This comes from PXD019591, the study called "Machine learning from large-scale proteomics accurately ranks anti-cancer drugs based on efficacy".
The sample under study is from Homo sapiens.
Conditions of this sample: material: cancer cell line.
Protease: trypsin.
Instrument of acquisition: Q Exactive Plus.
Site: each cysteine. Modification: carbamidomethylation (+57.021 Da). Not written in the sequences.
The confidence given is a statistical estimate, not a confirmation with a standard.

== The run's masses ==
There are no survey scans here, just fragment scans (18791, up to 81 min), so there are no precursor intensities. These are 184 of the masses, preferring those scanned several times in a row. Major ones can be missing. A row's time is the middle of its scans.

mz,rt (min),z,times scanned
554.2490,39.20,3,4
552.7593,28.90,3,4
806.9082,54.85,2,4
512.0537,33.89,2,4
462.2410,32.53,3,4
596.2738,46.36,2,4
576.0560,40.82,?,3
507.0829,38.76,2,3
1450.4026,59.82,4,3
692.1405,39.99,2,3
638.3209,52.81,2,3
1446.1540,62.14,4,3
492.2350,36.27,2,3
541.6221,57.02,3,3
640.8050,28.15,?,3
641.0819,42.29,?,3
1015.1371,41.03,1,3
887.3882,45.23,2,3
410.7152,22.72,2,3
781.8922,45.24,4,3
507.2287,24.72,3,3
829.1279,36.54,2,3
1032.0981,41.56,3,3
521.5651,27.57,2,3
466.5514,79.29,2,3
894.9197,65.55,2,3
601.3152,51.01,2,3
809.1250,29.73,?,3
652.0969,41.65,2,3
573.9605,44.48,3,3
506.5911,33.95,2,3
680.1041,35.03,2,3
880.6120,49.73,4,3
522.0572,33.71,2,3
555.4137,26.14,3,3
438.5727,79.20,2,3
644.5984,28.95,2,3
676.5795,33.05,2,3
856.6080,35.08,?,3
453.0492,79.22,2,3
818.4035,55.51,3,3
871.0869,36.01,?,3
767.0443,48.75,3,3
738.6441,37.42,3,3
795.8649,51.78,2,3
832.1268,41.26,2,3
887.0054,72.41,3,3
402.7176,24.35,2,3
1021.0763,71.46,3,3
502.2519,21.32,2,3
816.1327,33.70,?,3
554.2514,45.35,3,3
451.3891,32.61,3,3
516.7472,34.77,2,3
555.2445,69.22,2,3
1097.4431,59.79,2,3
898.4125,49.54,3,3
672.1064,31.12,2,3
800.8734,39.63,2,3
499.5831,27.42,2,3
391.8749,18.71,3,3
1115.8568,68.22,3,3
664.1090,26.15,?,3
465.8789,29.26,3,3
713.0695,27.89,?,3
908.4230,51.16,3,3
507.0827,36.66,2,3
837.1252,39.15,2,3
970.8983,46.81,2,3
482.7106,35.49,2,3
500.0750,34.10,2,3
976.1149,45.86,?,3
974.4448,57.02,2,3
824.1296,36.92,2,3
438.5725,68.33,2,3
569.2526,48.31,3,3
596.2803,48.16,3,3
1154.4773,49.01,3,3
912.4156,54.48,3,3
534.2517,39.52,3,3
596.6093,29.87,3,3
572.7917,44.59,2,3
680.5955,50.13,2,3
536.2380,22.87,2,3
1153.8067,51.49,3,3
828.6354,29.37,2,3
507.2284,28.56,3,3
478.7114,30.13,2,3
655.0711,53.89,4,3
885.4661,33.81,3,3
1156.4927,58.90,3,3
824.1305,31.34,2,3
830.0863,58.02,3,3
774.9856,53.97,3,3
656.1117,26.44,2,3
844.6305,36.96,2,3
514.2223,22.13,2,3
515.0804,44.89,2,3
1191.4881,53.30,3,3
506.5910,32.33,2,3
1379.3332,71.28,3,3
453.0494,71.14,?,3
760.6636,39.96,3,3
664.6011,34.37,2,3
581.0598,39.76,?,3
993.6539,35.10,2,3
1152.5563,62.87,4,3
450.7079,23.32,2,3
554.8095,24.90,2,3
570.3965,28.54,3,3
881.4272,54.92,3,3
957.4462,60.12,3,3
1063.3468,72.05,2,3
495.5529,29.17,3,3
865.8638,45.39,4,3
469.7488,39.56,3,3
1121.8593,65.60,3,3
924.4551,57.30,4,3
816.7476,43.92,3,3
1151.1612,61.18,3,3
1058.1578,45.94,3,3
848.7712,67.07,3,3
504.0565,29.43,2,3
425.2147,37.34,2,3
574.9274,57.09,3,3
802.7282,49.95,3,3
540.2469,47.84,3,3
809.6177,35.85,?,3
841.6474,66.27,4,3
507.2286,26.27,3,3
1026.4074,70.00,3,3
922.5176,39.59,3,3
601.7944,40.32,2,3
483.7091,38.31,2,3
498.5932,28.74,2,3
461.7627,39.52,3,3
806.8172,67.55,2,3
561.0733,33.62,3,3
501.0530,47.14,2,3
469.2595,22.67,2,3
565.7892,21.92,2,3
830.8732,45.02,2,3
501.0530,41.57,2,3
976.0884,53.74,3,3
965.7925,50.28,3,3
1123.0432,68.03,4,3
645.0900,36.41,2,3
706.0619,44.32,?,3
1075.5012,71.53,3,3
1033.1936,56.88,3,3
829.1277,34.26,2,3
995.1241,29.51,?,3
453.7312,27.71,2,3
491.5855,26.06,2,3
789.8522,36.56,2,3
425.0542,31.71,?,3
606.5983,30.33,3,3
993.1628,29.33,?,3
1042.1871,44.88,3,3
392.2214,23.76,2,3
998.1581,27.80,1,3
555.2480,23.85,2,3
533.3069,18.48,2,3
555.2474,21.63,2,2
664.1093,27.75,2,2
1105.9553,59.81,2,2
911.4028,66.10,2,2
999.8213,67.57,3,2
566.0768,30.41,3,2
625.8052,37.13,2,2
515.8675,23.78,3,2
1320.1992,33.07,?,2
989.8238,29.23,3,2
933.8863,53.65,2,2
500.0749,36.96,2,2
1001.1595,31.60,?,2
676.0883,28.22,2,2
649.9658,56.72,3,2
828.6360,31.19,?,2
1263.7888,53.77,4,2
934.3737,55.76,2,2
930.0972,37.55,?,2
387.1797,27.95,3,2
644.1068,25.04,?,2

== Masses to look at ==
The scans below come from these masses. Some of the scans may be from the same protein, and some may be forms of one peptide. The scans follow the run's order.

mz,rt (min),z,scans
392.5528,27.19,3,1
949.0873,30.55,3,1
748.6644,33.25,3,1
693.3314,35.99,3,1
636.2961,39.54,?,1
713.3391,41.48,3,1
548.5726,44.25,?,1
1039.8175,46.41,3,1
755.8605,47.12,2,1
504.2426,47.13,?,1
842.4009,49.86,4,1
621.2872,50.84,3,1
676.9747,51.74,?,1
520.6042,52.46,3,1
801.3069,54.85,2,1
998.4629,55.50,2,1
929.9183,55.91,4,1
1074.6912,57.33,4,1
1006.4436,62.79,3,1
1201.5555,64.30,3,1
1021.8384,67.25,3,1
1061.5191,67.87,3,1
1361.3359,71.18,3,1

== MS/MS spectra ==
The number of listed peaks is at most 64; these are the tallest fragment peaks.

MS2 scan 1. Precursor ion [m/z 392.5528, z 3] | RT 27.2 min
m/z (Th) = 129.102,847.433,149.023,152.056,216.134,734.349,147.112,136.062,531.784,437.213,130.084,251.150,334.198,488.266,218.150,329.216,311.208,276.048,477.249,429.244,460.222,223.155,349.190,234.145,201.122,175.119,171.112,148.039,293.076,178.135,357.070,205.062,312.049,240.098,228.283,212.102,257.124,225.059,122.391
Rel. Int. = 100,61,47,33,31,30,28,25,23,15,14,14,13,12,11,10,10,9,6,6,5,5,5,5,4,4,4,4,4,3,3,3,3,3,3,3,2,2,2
Peak identities:
147.112: y(1)
218.150: y(2)
349.190: y(3)
477.249: y(4)
734.349: y(6)
847.433: y(7)
488.266: y(8)(2+)
531.784: y(9)(2+)
201.122: b(2)
329.216: b(3)
129.102: y(1)-18
130.084: y(1)-17
460.222: y(4)-17
311.208: b(3)-18
Best match: ISKLEQQMAK
How sure: 99%
Protein: Coronin-1C (CORO1C, Q9ULV4)

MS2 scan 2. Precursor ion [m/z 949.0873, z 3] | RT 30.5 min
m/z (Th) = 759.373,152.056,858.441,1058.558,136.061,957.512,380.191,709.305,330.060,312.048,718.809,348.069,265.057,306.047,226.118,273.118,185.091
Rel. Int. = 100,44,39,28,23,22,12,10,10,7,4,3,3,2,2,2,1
Peak identities:
759.373: y(7)
380.191: y(7)(2+)
858.441: y(8)
957.512: y(9)
1058.558: y(10)
185.091: b(2)
709.305: b(15)-98(2+)
226.118: int PQ
265.057: int PS[Phospho]
273.118: int SNA
Best match: SPS[Phospho]PGPNHTSNSSNASNATVVPQNSSAR
How sure: 25%
Other possibilities: S[Phospho]PSPGPNHTSNSSNASNATVVPQNSSAR, probability 15%
Protein: WW domain-containing adapter protein with coiled-coil (WAC, Q9BTA9), if the peptide is right

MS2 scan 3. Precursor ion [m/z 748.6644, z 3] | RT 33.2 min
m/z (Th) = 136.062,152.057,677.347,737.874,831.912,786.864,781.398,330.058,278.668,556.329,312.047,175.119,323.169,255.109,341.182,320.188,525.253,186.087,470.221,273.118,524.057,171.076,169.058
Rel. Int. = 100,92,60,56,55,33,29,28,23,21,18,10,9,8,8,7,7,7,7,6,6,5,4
Peak identities:
175.119: y(1)
556.329: y(4)
278.668: y(4)(2+)
186.087: b(2)
273.118: b(3)
320.188: y(5)-98(2+)
786.864: y(13)-98(2+)
169.058: b(2)-17
255.109: b(3)-18
470.221: b(5)-17
Best match: QGSITSPQANEQS[Phospho]VT[Phospho]PQRR
How sure: 65%
Other possibilities: QGSITS[Phospho]PQANEQSVT[Phospho]PQRR, probability 15%
Protein: Serine/arginine repetitive matrix protein 2 (SRRM2, Q9UQ35)

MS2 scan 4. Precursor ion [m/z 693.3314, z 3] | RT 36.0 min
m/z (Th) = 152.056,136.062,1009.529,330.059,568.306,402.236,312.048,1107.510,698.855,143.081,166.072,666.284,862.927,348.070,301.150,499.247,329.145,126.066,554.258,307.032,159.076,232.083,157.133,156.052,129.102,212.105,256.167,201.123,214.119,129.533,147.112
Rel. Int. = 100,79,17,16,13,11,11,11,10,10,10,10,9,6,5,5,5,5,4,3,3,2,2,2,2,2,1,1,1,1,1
Peak identities:
147.112: y(1)
402.236: y(4)
666.284: y(6)
1107.510: y(10)
554.258: y(10)(2+)
143.081: b(2)
256.167: b(3)
129.102: y(1)-18
568.306: y(6)-98
1009.529: y(10)-98
698.855: y(15)-98(2+)
862.927: y(19)-98(2+)
214.119: int GGV
301.150: int ASAA
329.145: int DGGV
Best match: AALDGGVASAASPESKPS[Phospho]PGTK
How sure: 90%
Protein: Beta/gamma crystallin domain-containing protein 1 (CRYBG1, Q9Y4K1)

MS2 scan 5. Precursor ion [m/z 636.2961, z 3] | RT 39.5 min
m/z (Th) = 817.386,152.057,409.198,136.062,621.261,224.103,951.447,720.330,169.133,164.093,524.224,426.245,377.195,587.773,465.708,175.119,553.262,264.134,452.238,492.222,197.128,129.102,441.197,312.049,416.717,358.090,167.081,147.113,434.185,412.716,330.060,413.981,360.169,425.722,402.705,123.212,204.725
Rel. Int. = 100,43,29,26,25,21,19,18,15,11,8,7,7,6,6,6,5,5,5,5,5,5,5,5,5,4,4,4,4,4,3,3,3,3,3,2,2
Peak identities:
175.119: y(1)
377.195: y(3)
492.222: y(4)
621.261: y(5)
720.330: y(6)
817.386: y(7)
409.198: y(7)(2+)
524.224: b(4)
360.169: y(3)-17
426.245: b(4)-98
425.722: b(8)-98(2+)
465.708: b(8)-18(2+)
169.133: int PV-28
197.128: int PV
441.197: int PVED
Best match: VTRS[Phospho]PPETAAPVEDMAR
How sure: 80%
Other possibilities: VT[Phospho]RSPPETAAPVEDMAR, probability 15%; VTRSPPET[Phospho]AAPVEDMAR, probability 5%
Protein: SH3 domain-binding protein 1 (SH3BP1, Q9Y3L3) (or a close relative)

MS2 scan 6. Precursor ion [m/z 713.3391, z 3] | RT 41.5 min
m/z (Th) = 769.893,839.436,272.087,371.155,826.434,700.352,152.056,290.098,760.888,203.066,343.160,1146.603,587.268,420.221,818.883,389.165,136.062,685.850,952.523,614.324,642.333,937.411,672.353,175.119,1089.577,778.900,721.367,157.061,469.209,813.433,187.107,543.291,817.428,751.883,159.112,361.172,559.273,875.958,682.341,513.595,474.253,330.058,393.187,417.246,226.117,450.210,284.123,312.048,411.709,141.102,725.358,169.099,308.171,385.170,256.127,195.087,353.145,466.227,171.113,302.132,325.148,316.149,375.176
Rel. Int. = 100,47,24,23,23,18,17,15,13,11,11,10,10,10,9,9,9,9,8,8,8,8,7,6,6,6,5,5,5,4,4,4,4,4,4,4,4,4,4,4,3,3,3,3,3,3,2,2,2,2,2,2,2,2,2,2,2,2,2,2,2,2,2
Peak identities:
175.119: y(1)
417.246: y(3)
937.411: y(8)
469.209: y(8)(2+)
818.883: y(15)(2+)
203.066: b(2)
290.098: b(3)
389.165: b(4)
543.291: y(5)-98
614.324: y(6)-98
839.436: y(8)-98
420.221: y(8)-98(2+)
952.523: y(9)-98
1089.577: y(10)-98
1146.603: y(11)-98
642.333: y(12)-98(2+)
685.850: y(13)-98(2+)
721.367: y(14)-98(2+)
769.893: y(15)-98(2+)
826.434: y(16)-98(2+)
272.087: b(3)-18
371.155: b(4)-18
361.172: a(4)
141.102: int PA-28
159.112: int SV-28
169.099: int PA
187.107: int SV
195.087: int HG
226.117: int PQ
256.127: int PAS
284.123: int DSV-18
302.132: int DSV
308.171: int GHL
393.187: int PASH
450.210: int PASHG
587.268: int PASHGH
Best match: SDSVLPASHGHLPQAGS[Phospho]LER
How sure: 99%
Protein: Misshapen-like kinase 1 (MINK1, Q8N4C8)

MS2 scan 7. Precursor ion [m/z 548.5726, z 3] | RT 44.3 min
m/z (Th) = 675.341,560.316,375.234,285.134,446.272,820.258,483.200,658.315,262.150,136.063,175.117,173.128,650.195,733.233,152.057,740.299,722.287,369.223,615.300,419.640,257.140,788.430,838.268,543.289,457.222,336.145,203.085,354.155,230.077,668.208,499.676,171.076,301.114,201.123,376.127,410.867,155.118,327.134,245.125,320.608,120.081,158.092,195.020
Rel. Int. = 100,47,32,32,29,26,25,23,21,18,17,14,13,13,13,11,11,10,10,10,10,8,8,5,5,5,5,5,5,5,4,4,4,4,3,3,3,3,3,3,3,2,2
Peak identities:
175.117: y(1)
262.150: y(2)
375.234: y(3)
446.272: y(4)
560.316: y(5)
675.341: y(6)
788.430: y(7)
285.134: b(2)
668.208: b(5)
158.092: y(1)-17
245.125: y(2)-17
543.289: y(5)-17
658.315: y(6)-17
354.155: b(3)-98
483.200: b(4)-98
650.195: b(5)-18
336.145: b(6)-98(2+)
376.127: b(6)-18(2+)
838.268: b(7)-18
419.640: b(7)-18(2+)
257.140: a(2)
173.128: int SI-28
201.123: int SI
230.077: int DN
301.114: int DNA
120.081: Imm-F
Best match: HFS[Phospho]ESTSIDNALSR
How sure: 90%
Other possibilities: HFSES[Phospho]TSIDNALSR, probability 10%
Protein: Exophilin-5 (EXPH5, Q8NEV8)

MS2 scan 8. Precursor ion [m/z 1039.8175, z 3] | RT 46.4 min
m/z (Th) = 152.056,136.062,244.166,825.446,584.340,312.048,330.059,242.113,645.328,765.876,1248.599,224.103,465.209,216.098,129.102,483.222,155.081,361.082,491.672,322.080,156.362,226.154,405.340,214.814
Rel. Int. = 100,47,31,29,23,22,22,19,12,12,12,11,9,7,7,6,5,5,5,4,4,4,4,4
Peak identities:
244.166: y(2)
584.340: y(6)
825.446: y(9)
216.098: b(2)
645.328: b(6)
1248.599: b(12)
129.102: y(1)-18
226.154: y(2)-18
765.876: y(18)-98(2+)
224.103: int PGS-18
242.113: int PGS
322.080: int PGS[Phospho]
483.222: int PGSPGS
Best match: TNLTSQSSTTNLPGSPGSPGSPGS[Phospho]PGSPGSVPK
How sure: 25%
Other possibilities: TNLTSQSSTTNLPGSPGSPGS[Phospho]PGSPGSPGSVPK, probability 20%; TNLTSQSSTTNLPGSPGS[Phospho]PGSPGSPGSPGSVPK, probability 10%
Protein: Serine/threonine-protein phosphatase 4 regulatory subunit 3A (PPP4R3A, Q6IN85), if the peptide is right

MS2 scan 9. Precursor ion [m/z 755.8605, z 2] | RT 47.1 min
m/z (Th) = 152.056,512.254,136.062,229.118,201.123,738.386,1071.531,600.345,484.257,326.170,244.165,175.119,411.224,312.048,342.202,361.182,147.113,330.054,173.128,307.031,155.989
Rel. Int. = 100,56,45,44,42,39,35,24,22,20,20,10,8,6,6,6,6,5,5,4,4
Peak identities:
175.119: y(1)
600.345: y(5)
229.118: b(2)
342.202: b(3)
1071.531: y(10)-98
411.224: b(4)-18
201.123: a(2)
Best match: DLISLDS[Phospho]SPAKER
How sure: 35%
Other possibilities: DLIS[Phospho]LDSSPAKER, probability 25%; DLISLDSS[Phospho]PAKER, probability 25%
Protein: Transcription factor SOX-13 (SOX13, Q9UN79)

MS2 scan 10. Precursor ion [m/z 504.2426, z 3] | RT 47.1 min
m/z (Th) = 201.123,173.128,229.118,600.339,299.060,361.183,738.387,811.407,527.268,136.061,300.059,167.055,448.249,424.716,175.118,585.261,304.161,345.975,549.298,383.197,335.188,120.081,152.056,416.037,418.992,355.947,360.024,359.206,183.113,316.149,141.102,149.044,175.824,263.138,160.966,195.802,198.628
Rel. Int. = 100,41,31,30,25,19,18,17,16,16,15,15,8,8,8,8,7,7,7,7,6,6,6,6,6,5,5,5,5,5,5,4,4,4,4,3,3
Peak identities:
175.118: y(1)
304.161: y(2)
600.339: y(5)
585.261: y(10)(2+)
229.118: b(2)
335.188: y(6)-98(2+)
201.123: a(2)
316.149: int SLD
Best match: DLISLDSS[Phospho]PAKER
How sure: 85%
Other possibilities: DLIS[Phospho]LDSSPAKER, probability 5%
Protein: Transcription factor SOX-13 (SOX13, Q9UN79)

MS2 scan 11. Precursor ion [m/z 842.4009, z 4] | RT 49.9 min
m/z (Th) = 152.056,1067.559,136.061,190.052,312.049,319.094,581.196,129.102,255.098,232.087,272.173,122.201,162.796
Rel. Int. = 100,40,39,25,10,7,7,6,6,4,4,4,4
Peak identities:
190.052: b(1)
319.094: b(2)
581.196: b(4)
129.102: y(1)-18
1067.559: y(22)-98(2+)
255.098: b(2)-64
Best match: [Acetyl]-M[Oxidation]EFDLGAALEPTSQKPGVGAGHGGDPKLS[Phospho]PHK
How sure: 55%
Protein: Immortalization up-regulated protein (IMUP, Q9GZP8), if the peptide is right

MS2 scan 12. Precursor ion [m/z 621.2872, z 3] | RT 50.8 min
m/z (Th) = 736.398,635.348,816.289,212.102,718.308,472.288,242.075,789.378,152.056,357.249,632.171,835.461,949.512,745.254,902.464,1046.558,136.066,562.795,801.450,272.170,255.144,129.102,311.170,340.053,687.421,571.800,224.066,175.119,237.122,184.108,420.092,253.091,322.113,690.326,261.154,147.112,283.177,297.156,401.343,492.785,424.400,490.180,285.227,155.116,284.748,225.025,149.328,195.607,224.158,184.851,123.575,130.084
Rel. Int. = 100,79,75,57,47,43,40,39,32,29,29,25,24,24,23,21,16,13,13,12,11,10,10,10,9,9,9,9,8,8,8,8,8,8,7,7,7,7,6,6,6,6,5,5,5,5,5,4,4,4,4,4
Peak identities:
175.119: y(1)
272.170: y(2)
472.288: y(4)
635.348: y(5)
736.398: y(6)
835.461: y(7)
949.512: y(8)
1046.558: y(9)
253.091: b(2)
420.092: b(3)
632.171: b(5)
745.254: b(6)
816.289: b(7)
255.144: y(2)-17
322.113: b(3)-98
718.308: b(7)-98
184.108: int PN-28
212.102: int PN
311.170: int PNV
Best match: HDS[Phospho]PDLAPNVTYSLPR
How sure: 99%
Protein: BUD13 homolog (BUD13, Q9BRD0)

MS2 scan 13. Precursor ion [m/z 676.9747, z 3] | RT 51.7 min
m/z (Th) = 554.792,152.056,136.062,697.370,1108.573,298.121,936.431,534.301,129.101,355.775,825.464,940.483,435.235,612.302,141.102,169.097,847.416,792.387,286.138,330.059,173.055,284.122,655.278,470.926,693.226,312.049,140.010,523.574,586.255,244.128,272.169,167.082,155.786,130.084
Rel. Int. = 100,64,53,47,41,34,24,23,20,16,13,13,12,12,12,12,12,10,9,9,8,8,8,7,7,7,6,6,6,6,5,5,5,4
Peak identities:
272.169: y(2)
435.235: y(3)
534.301: y(4)
697.370: y(5)
825.464: y(6)
940.483: y(7)
1108.573: y(9)
554.792: y(9)(2+)
612.302: y(10)(2+)
847.416: y(14)(2+)
169.097: b(2)
693.226: b(6)
141.102: a(2)
244.128: int DK
284.122: int DPA
586.255: int PMEID
Best match: APS[Phospho]PMEIDPADKYVYPR
How sure: 99%
Protein: Exophilin-5 (EXPH5, Q8NEV8)

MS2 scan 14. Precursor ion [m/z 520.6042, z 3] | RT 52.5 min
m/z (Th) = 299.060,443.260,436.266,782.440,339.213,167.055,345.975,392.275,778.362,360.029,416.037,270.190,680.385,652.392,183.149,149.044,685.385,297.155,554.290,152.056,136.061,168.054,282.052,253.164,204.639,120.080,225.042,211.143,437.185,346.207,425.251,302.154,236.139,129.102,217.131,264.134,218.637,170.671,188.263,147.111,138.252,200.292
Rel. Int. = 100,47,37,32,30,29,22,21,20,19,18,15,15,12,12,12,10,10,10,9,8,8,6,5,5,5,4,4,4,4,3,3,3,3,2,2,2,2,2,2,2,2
Peak identities:
147.111: y(1)
346.207: y(3)
443.260: y(4)
685.385: y(6)
782.440: y(7)
270.190: b(2)
437.185: b(3)
778.362: b(6)
129.102: y(1)-18
425.251: y(4)-18
554.290: y(5)-18
253.164: b(2)-17
339.213: b(3)-98
436.266: b(4)-98
218.637: b(4)-98(2+)
680.385: b(6)-98
183.149: int PL-28
211.143: int PL
297.155: int PAQ
120.080: Imm-F
Best match: RLS[Phospho]PPFPLEPAQK
How sure: 99%
Protein: Exophilin-5 (EXPH5, Q8NEV8)

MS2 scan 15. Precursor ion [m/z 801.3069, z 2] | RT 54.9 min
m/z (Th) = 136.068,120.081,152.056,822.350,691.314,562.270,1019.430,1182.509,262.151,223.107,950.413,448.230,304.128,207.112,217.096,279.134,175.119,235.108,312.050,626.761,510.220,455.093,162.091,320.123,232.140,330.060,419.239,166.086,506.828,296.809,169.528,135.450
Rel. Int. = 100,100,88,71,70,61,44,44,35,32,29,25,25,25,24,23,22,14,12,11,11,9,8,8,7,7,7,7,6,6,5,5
Peak identities:
175.119: y(1)
262.151: y(2)
448.230: y(3)
562.270: y(4)
691.314: y(5)
822.350: y(6)
950.413: y(7)
235.108: b(2)
1019.430: y(8)-98
510.220: y(8)-98(2+)
217.096: b(2)-18
304.128: b(3)-18
207.112: a(2)
120.081: Imm-F
Best match: FSSYS[Phospho]QMENWSR
How sure: 99%
Protein: Plakophilin-1 (PKP1, Q13835)

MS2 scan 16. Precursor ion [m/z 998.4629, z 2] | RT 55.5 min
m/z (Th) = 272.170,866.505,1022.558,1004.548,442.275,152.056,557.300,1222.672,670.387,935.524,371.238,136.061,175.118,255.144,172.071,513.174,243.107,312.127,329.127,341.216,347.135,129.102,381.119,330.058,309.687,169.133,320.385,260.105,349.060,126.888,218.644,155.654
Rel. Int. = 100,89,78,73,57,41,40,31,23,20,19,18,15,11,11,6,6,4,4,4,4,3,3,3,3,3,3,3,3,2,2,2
Peak identities:
175.118: y(1)
272.170: y(2)
371.238: y(3)
442.275: y(4)
557.300: y(5)
670.387: y(6)
866.505: y(8)
260.105: b(3)
347.135: b(4)
255.144: y(2)-17
935.524: y(9)-98
1022.558: y(10)-98
1222.672: y(12)-98
329.127: b(4)-18
243.107: int NQ
Best match: AGMSSNQSISS[Phospho]PVLDAVPR
How sure: 98%
Protein: Serine/arginine repetitive matrix protein 2 (SRRM2, Q9UQ35)

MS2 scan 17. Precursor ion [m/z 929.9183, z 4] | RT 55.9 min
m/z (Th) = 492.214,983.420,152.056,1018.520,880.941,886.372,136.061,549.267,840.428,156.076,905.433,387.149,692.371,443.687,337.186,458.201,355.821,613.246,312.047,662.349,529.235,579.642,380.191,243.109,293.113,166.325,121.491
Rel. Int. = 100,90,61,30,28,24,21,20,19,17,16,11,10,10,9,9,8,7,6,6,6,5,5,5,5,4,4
Peak identities: no assignments
Best match: none found

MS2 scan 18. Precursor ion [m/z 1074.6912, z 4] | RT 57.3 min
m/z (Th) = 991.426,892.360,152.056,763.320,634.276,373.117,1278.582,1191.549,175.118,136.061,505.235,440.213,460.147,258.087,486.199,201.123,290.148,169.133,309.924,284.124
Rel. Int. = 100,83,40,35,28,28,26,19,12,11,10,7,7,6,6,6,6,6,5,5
Peak identities:
175.118: y(1)
290.148: y(2)
505.235: y(4)
634.276: y(5)
763.320: y(6)
892.360: y(7)
991.426: y(8)
1191.549: y(10)
1278.582: y(11)
201.123: b(2)
373.117: int PCD
486.199: int PCDL
Best match: LSSSEETESTQCCPGSPVAQTES[Phospho]PCDLSSIVEEENTDR
How sure: 25%
Other possibilities: LSSSEETESTQCCPGS[Phospho]PVAQTESPCDLSSIVEEENTDR, probability 25%; LSS[Phospho]SEETESTQCCPGSPVAQTESPCDLSSIVEEENTDR, probability 10%; LSSS[Phospho]EETESTQCCPGSPVAQTESPCDLSSIVEEENTDR, probability 5%
Protein: A-kinase anchor protein 13 (AKAP13, Q12802), if the peptide is right

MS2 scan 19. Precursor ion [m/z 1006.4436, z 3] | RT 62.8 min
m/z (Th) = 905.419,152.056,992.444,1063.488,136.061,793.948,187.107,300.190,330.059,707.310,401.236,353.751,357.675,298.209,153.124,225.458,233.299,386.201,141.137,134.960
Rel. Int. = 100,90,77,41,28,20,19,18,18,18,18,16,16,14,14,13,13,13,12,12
Peak identities:
707.310: y(6)
905.419: y(8)
992.444: y(9)
1063.488: y(10)
187.107: b(2)
300.190: b(3)
401.236: b(4)
386.201: y(3)-18
Best match: SVITYS[Phospho]PTTGTCQMSLFASPTSSEEQK
How sure: 45%
Other possibilities: SVITYSPTTGTCQMS[Phospho]LFASPTSSEEQK, probability 25%; SVITYSPT[Phospho]TGTCQMSLFASPTSSEEQK, probability 5%; SVITYSPTT[Phospho]GTCQMSLFASPTSSEEQK, probability 5%
Protein: Centromere protein R (ITGB3BP, Q13352), if the peptide is right

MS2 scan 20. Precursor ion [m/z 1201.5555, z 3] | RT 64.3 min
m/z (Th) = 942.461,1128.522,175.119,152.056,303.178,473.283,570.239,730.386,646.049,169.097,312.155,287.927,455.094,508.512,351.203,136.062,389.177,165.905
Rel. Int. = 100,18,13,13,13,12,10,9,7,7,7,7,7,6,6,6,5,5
Peak identities:
175.119: y(1)
303.178: y(2)
473.283: y(4)
730.386: y(6)
942.461: y(8)
1128.522: y(10)
169.097: int PA
312.155: int PVD
570.239: int PVDEE
Best match: GPS[Phospho]PLVTM[Oxidation]TPAVPAVTPVDEESSDGEPDQEAVQR selected as M+1
How sure: 20%
Other possibilities: GPSPLVTM[Oxidation]T[Phospho]PAVPAVTPVDEESSDGEPDQEAVQR selected as M+1, probability 10%; GPSPLVTM[Oxidation]TPAVPAVT[Phospho]PVDEESSDGEPDQEAVQR selected as M+1, probability 10%; GPSPLVTM[Oxidation]TPAVPAVTPVDEES[Phospho]SDGEPDQEAVQR selected as M+1, probability 5%
Protein: a variant or close relative of Serine/threonine-protein kinase SIK3 (SIK3, Q9Y2K2), if the peptide is right

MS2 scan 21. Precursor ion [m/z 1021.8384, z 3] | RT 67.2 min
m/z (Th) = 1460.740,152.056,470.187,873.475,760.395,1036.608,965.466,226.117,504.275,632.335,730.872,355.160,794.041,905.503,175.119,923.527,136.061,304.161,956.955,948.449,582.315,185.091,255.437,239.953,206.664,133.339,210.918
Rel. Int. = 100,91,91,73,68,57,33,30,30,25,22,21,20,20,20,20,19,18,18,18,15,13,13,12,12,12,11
Peak identities:
175.119: y(1)
304.161: y(2)
504.275: y(4)
632.335: y(5)
760.395: y(6)
873.475: y(7)
1460.740: y(12)
730.872: y(12)(2+)
965.466: y(16)(2+)
956.955: y(16)-17(2+)
923.527: b(10)-98
1036.608: b(11)-98
185.091: int PS
226.117: int PQ
355.160: int PQE
470.187: int PQED
Best match: LVSSAVS[Phospho]PSIIPQEDPSQQFLQQSLER
How sure: 45%
Other possibilities: LVSS[Phospho]AVSPSIIPQEDPSQQFLQQSLER, probability 20%; LVS[Phospho]SAVSPSIIPQEDPSQQFLQQSLER, probability 15%; LVSSAVSPS[Phospho]IIPQEDPSQQFLQQSLER, probability 5%
Protein: Integrator complex subunit 4 (INTS4, Q96HW7)

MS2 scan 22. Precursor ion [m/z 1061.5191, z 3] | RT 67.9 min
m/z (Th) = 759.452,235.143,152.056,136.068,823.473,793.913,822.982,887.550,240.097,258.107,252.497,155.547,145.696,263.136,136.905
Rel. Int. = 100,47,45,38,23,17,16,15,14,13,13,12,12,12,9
Peak identities:
759.452: y(6)
887.550: y(7)
822.982: y(14)(2+)
263.136: b(2)
235.143: a(2)
240.097: int EQ-18
258.107: int EQ
Best match: YVEQYVGTEGASSS[Phospho]PTEGFLLKPVFLQR
How sure: 30%
Other possibilities: YVEQYVGTEGASS[Phospho]SPTEGFLLKPVFLQR, probability 10%; YVEQYVGTEGAS[Phospho]SSPTEGFLLKPVFLQR, probability 10%; YVEQY[Phospho]VGTEGASSSPTEGFLLKPVFLQR, probability 5%
Protein: Paired amphipathic helix protein Sin3b (SIN3B, O75182), if the peptide is right

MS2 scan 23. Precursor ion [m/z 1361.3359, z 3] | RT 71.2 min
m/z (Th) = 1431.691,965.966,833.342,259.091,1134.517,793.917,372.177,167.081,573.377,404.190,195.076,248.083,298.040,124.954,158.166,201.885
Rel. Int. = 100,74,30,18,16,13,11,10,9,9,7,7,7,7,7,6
Peak identities:
404.190: y(3)
833.342: y(6)
1134.517: y(9)
1431.691: y(12)
965.966: y(17)(2+)
259.091: b(2)
372.177: b(3)
Best match: EEILQPPEPHPVPPILTPS[Phospho]PPSAFPTVTTVWQDNDR
How sure: 30%
Other possibilities: EEILQPPEPHPVPPILT[Phospho]PSPPSAFPTVTTVWQDNDR, probability 30%
Protein: Tyrosine-protein phosphatase non-receptor type 12 (PTPN12, Q05209), if the peptide is right

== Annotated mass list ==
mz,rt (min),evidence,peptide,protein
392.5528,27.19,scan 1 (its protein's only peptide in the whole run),ISKLEQQMAK,CORO1C (rests on one peptide)
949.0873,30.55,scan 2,SPS[Phospho]PGPNHTSNSSNASNATVVPQNSSAR (only a guess),"WAC, if the peptide is right"
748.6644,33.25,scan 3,QGSITSPQANEQS[Phospho]VT[Phospho]PQRR (site uncertain),SRRM2
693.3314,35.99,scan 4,AALDGGVASAASPESKPS[Phospho]PGTK,CRYBG1
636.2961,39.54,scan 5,VTRS[Phospho]PPETAAPVEDMAR (site uncertain),SH3BP1 (or a close relative)
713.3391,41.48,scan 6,SDSVLPASHGHLPQAGS[Phospho]LER,MINK1
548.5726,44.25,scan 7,HFS[Phospho]ESTSIDNALSR (site uncertain),EXPH5
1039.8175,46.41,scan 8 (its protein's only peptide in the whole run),TNLTSQSSTTNLPGSPGSPGSPGS[Phospho]PGSPGSVPK (only a guess),"PPP4R3A, if the peptide is right (rests on one peptide)"
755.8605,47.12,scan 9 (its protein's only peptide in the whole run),DLISLDS[Phospho]SPAKER (site uncertain),SOX13 (rests on one peptide)
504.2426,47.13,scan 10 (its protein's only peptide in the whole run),DLISLDSS[Phospho]PAKER (site uncertain),SOX13 (rests on one peptide)
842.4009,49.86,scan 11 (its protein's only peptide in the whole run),[Acetyl]-M[Oxidation]EFDLGAALEPTSQKPGVGAGHGGDPKLS[Phospho]PHK (uncertain),"IMUP, if the peptide is right (rests on one peptide)"
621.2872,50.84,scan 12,HDS[Phospho]PDLAPNVTYSLPR,BUD13
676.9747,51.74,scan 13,APS[Phospho]PMEIDPADKYVYPR,EXPH5
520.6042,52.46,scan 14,RLS[Phospho]PPFPLEPAQK,EXPH5
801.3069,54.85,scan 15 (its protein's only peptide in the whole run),FSSYS[Phospho]QMENWSR,PKP1 (rests on one peptide)
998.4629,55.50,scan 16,AGMSSNQSISS[Phospho]PVLDAVPR,SRRM2
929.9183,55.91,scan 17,unassigned,-
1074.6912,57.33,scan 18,LSSSEETESTQCCPGSPVAQTES[Phospho]PCDLSSIVEEENTDR (only a guess),"AKAP13, if the peptide is right"
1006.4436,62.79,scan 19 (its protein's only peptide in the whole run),SVITYS[Phospho]PTTGTCQMSLFASPTSSEEQK (only a guess),"ITGB3BP, if the peptide is right (rests on one peptide)"
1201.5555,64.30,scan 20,GPS[Phospho]PLVTM[Oxidation]TPAVPAVTPVDEESSDGEPDQEAVQR selected as M+1 (only a guess),"a variant or close relative of SIK3, if the peptide is right"
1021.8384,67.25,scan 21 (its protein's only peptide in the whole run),LVSSAVS[Phospho]PSIIPQEDPSQQFLQQSLER (site uncertain),INTS4 (rests on one peptide)
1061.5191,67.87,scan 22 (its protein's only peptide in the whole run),YVEQYVGTEGASSS[Phospho]PTEGFLLKPVFLQR (only a guess),"SIN3B, if the peptide is right (rests on one peptide)"
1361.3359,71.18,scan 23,EEILQPPEPHPVPPILTPS[Phospho]PPSAFPTVTTVWQDNDR (only a guess),"PTPN12, if the peptide is right"

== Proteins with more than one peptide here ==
- Scans 3 and 16: 2 peptides of Serine/arginine repetitive matrix protein 2 (SRRM2, Q9UQ35). These scans cover residues 852-870 and 1394-1412 of its 2752 residues.
- Scans 7, 13 and 14: 3 peptides of Exophilin-5 (EXPH5, Q8NEV8). These scans cover residues 391-407, 1751-1763 and 1819-1832 of its 1989 residues.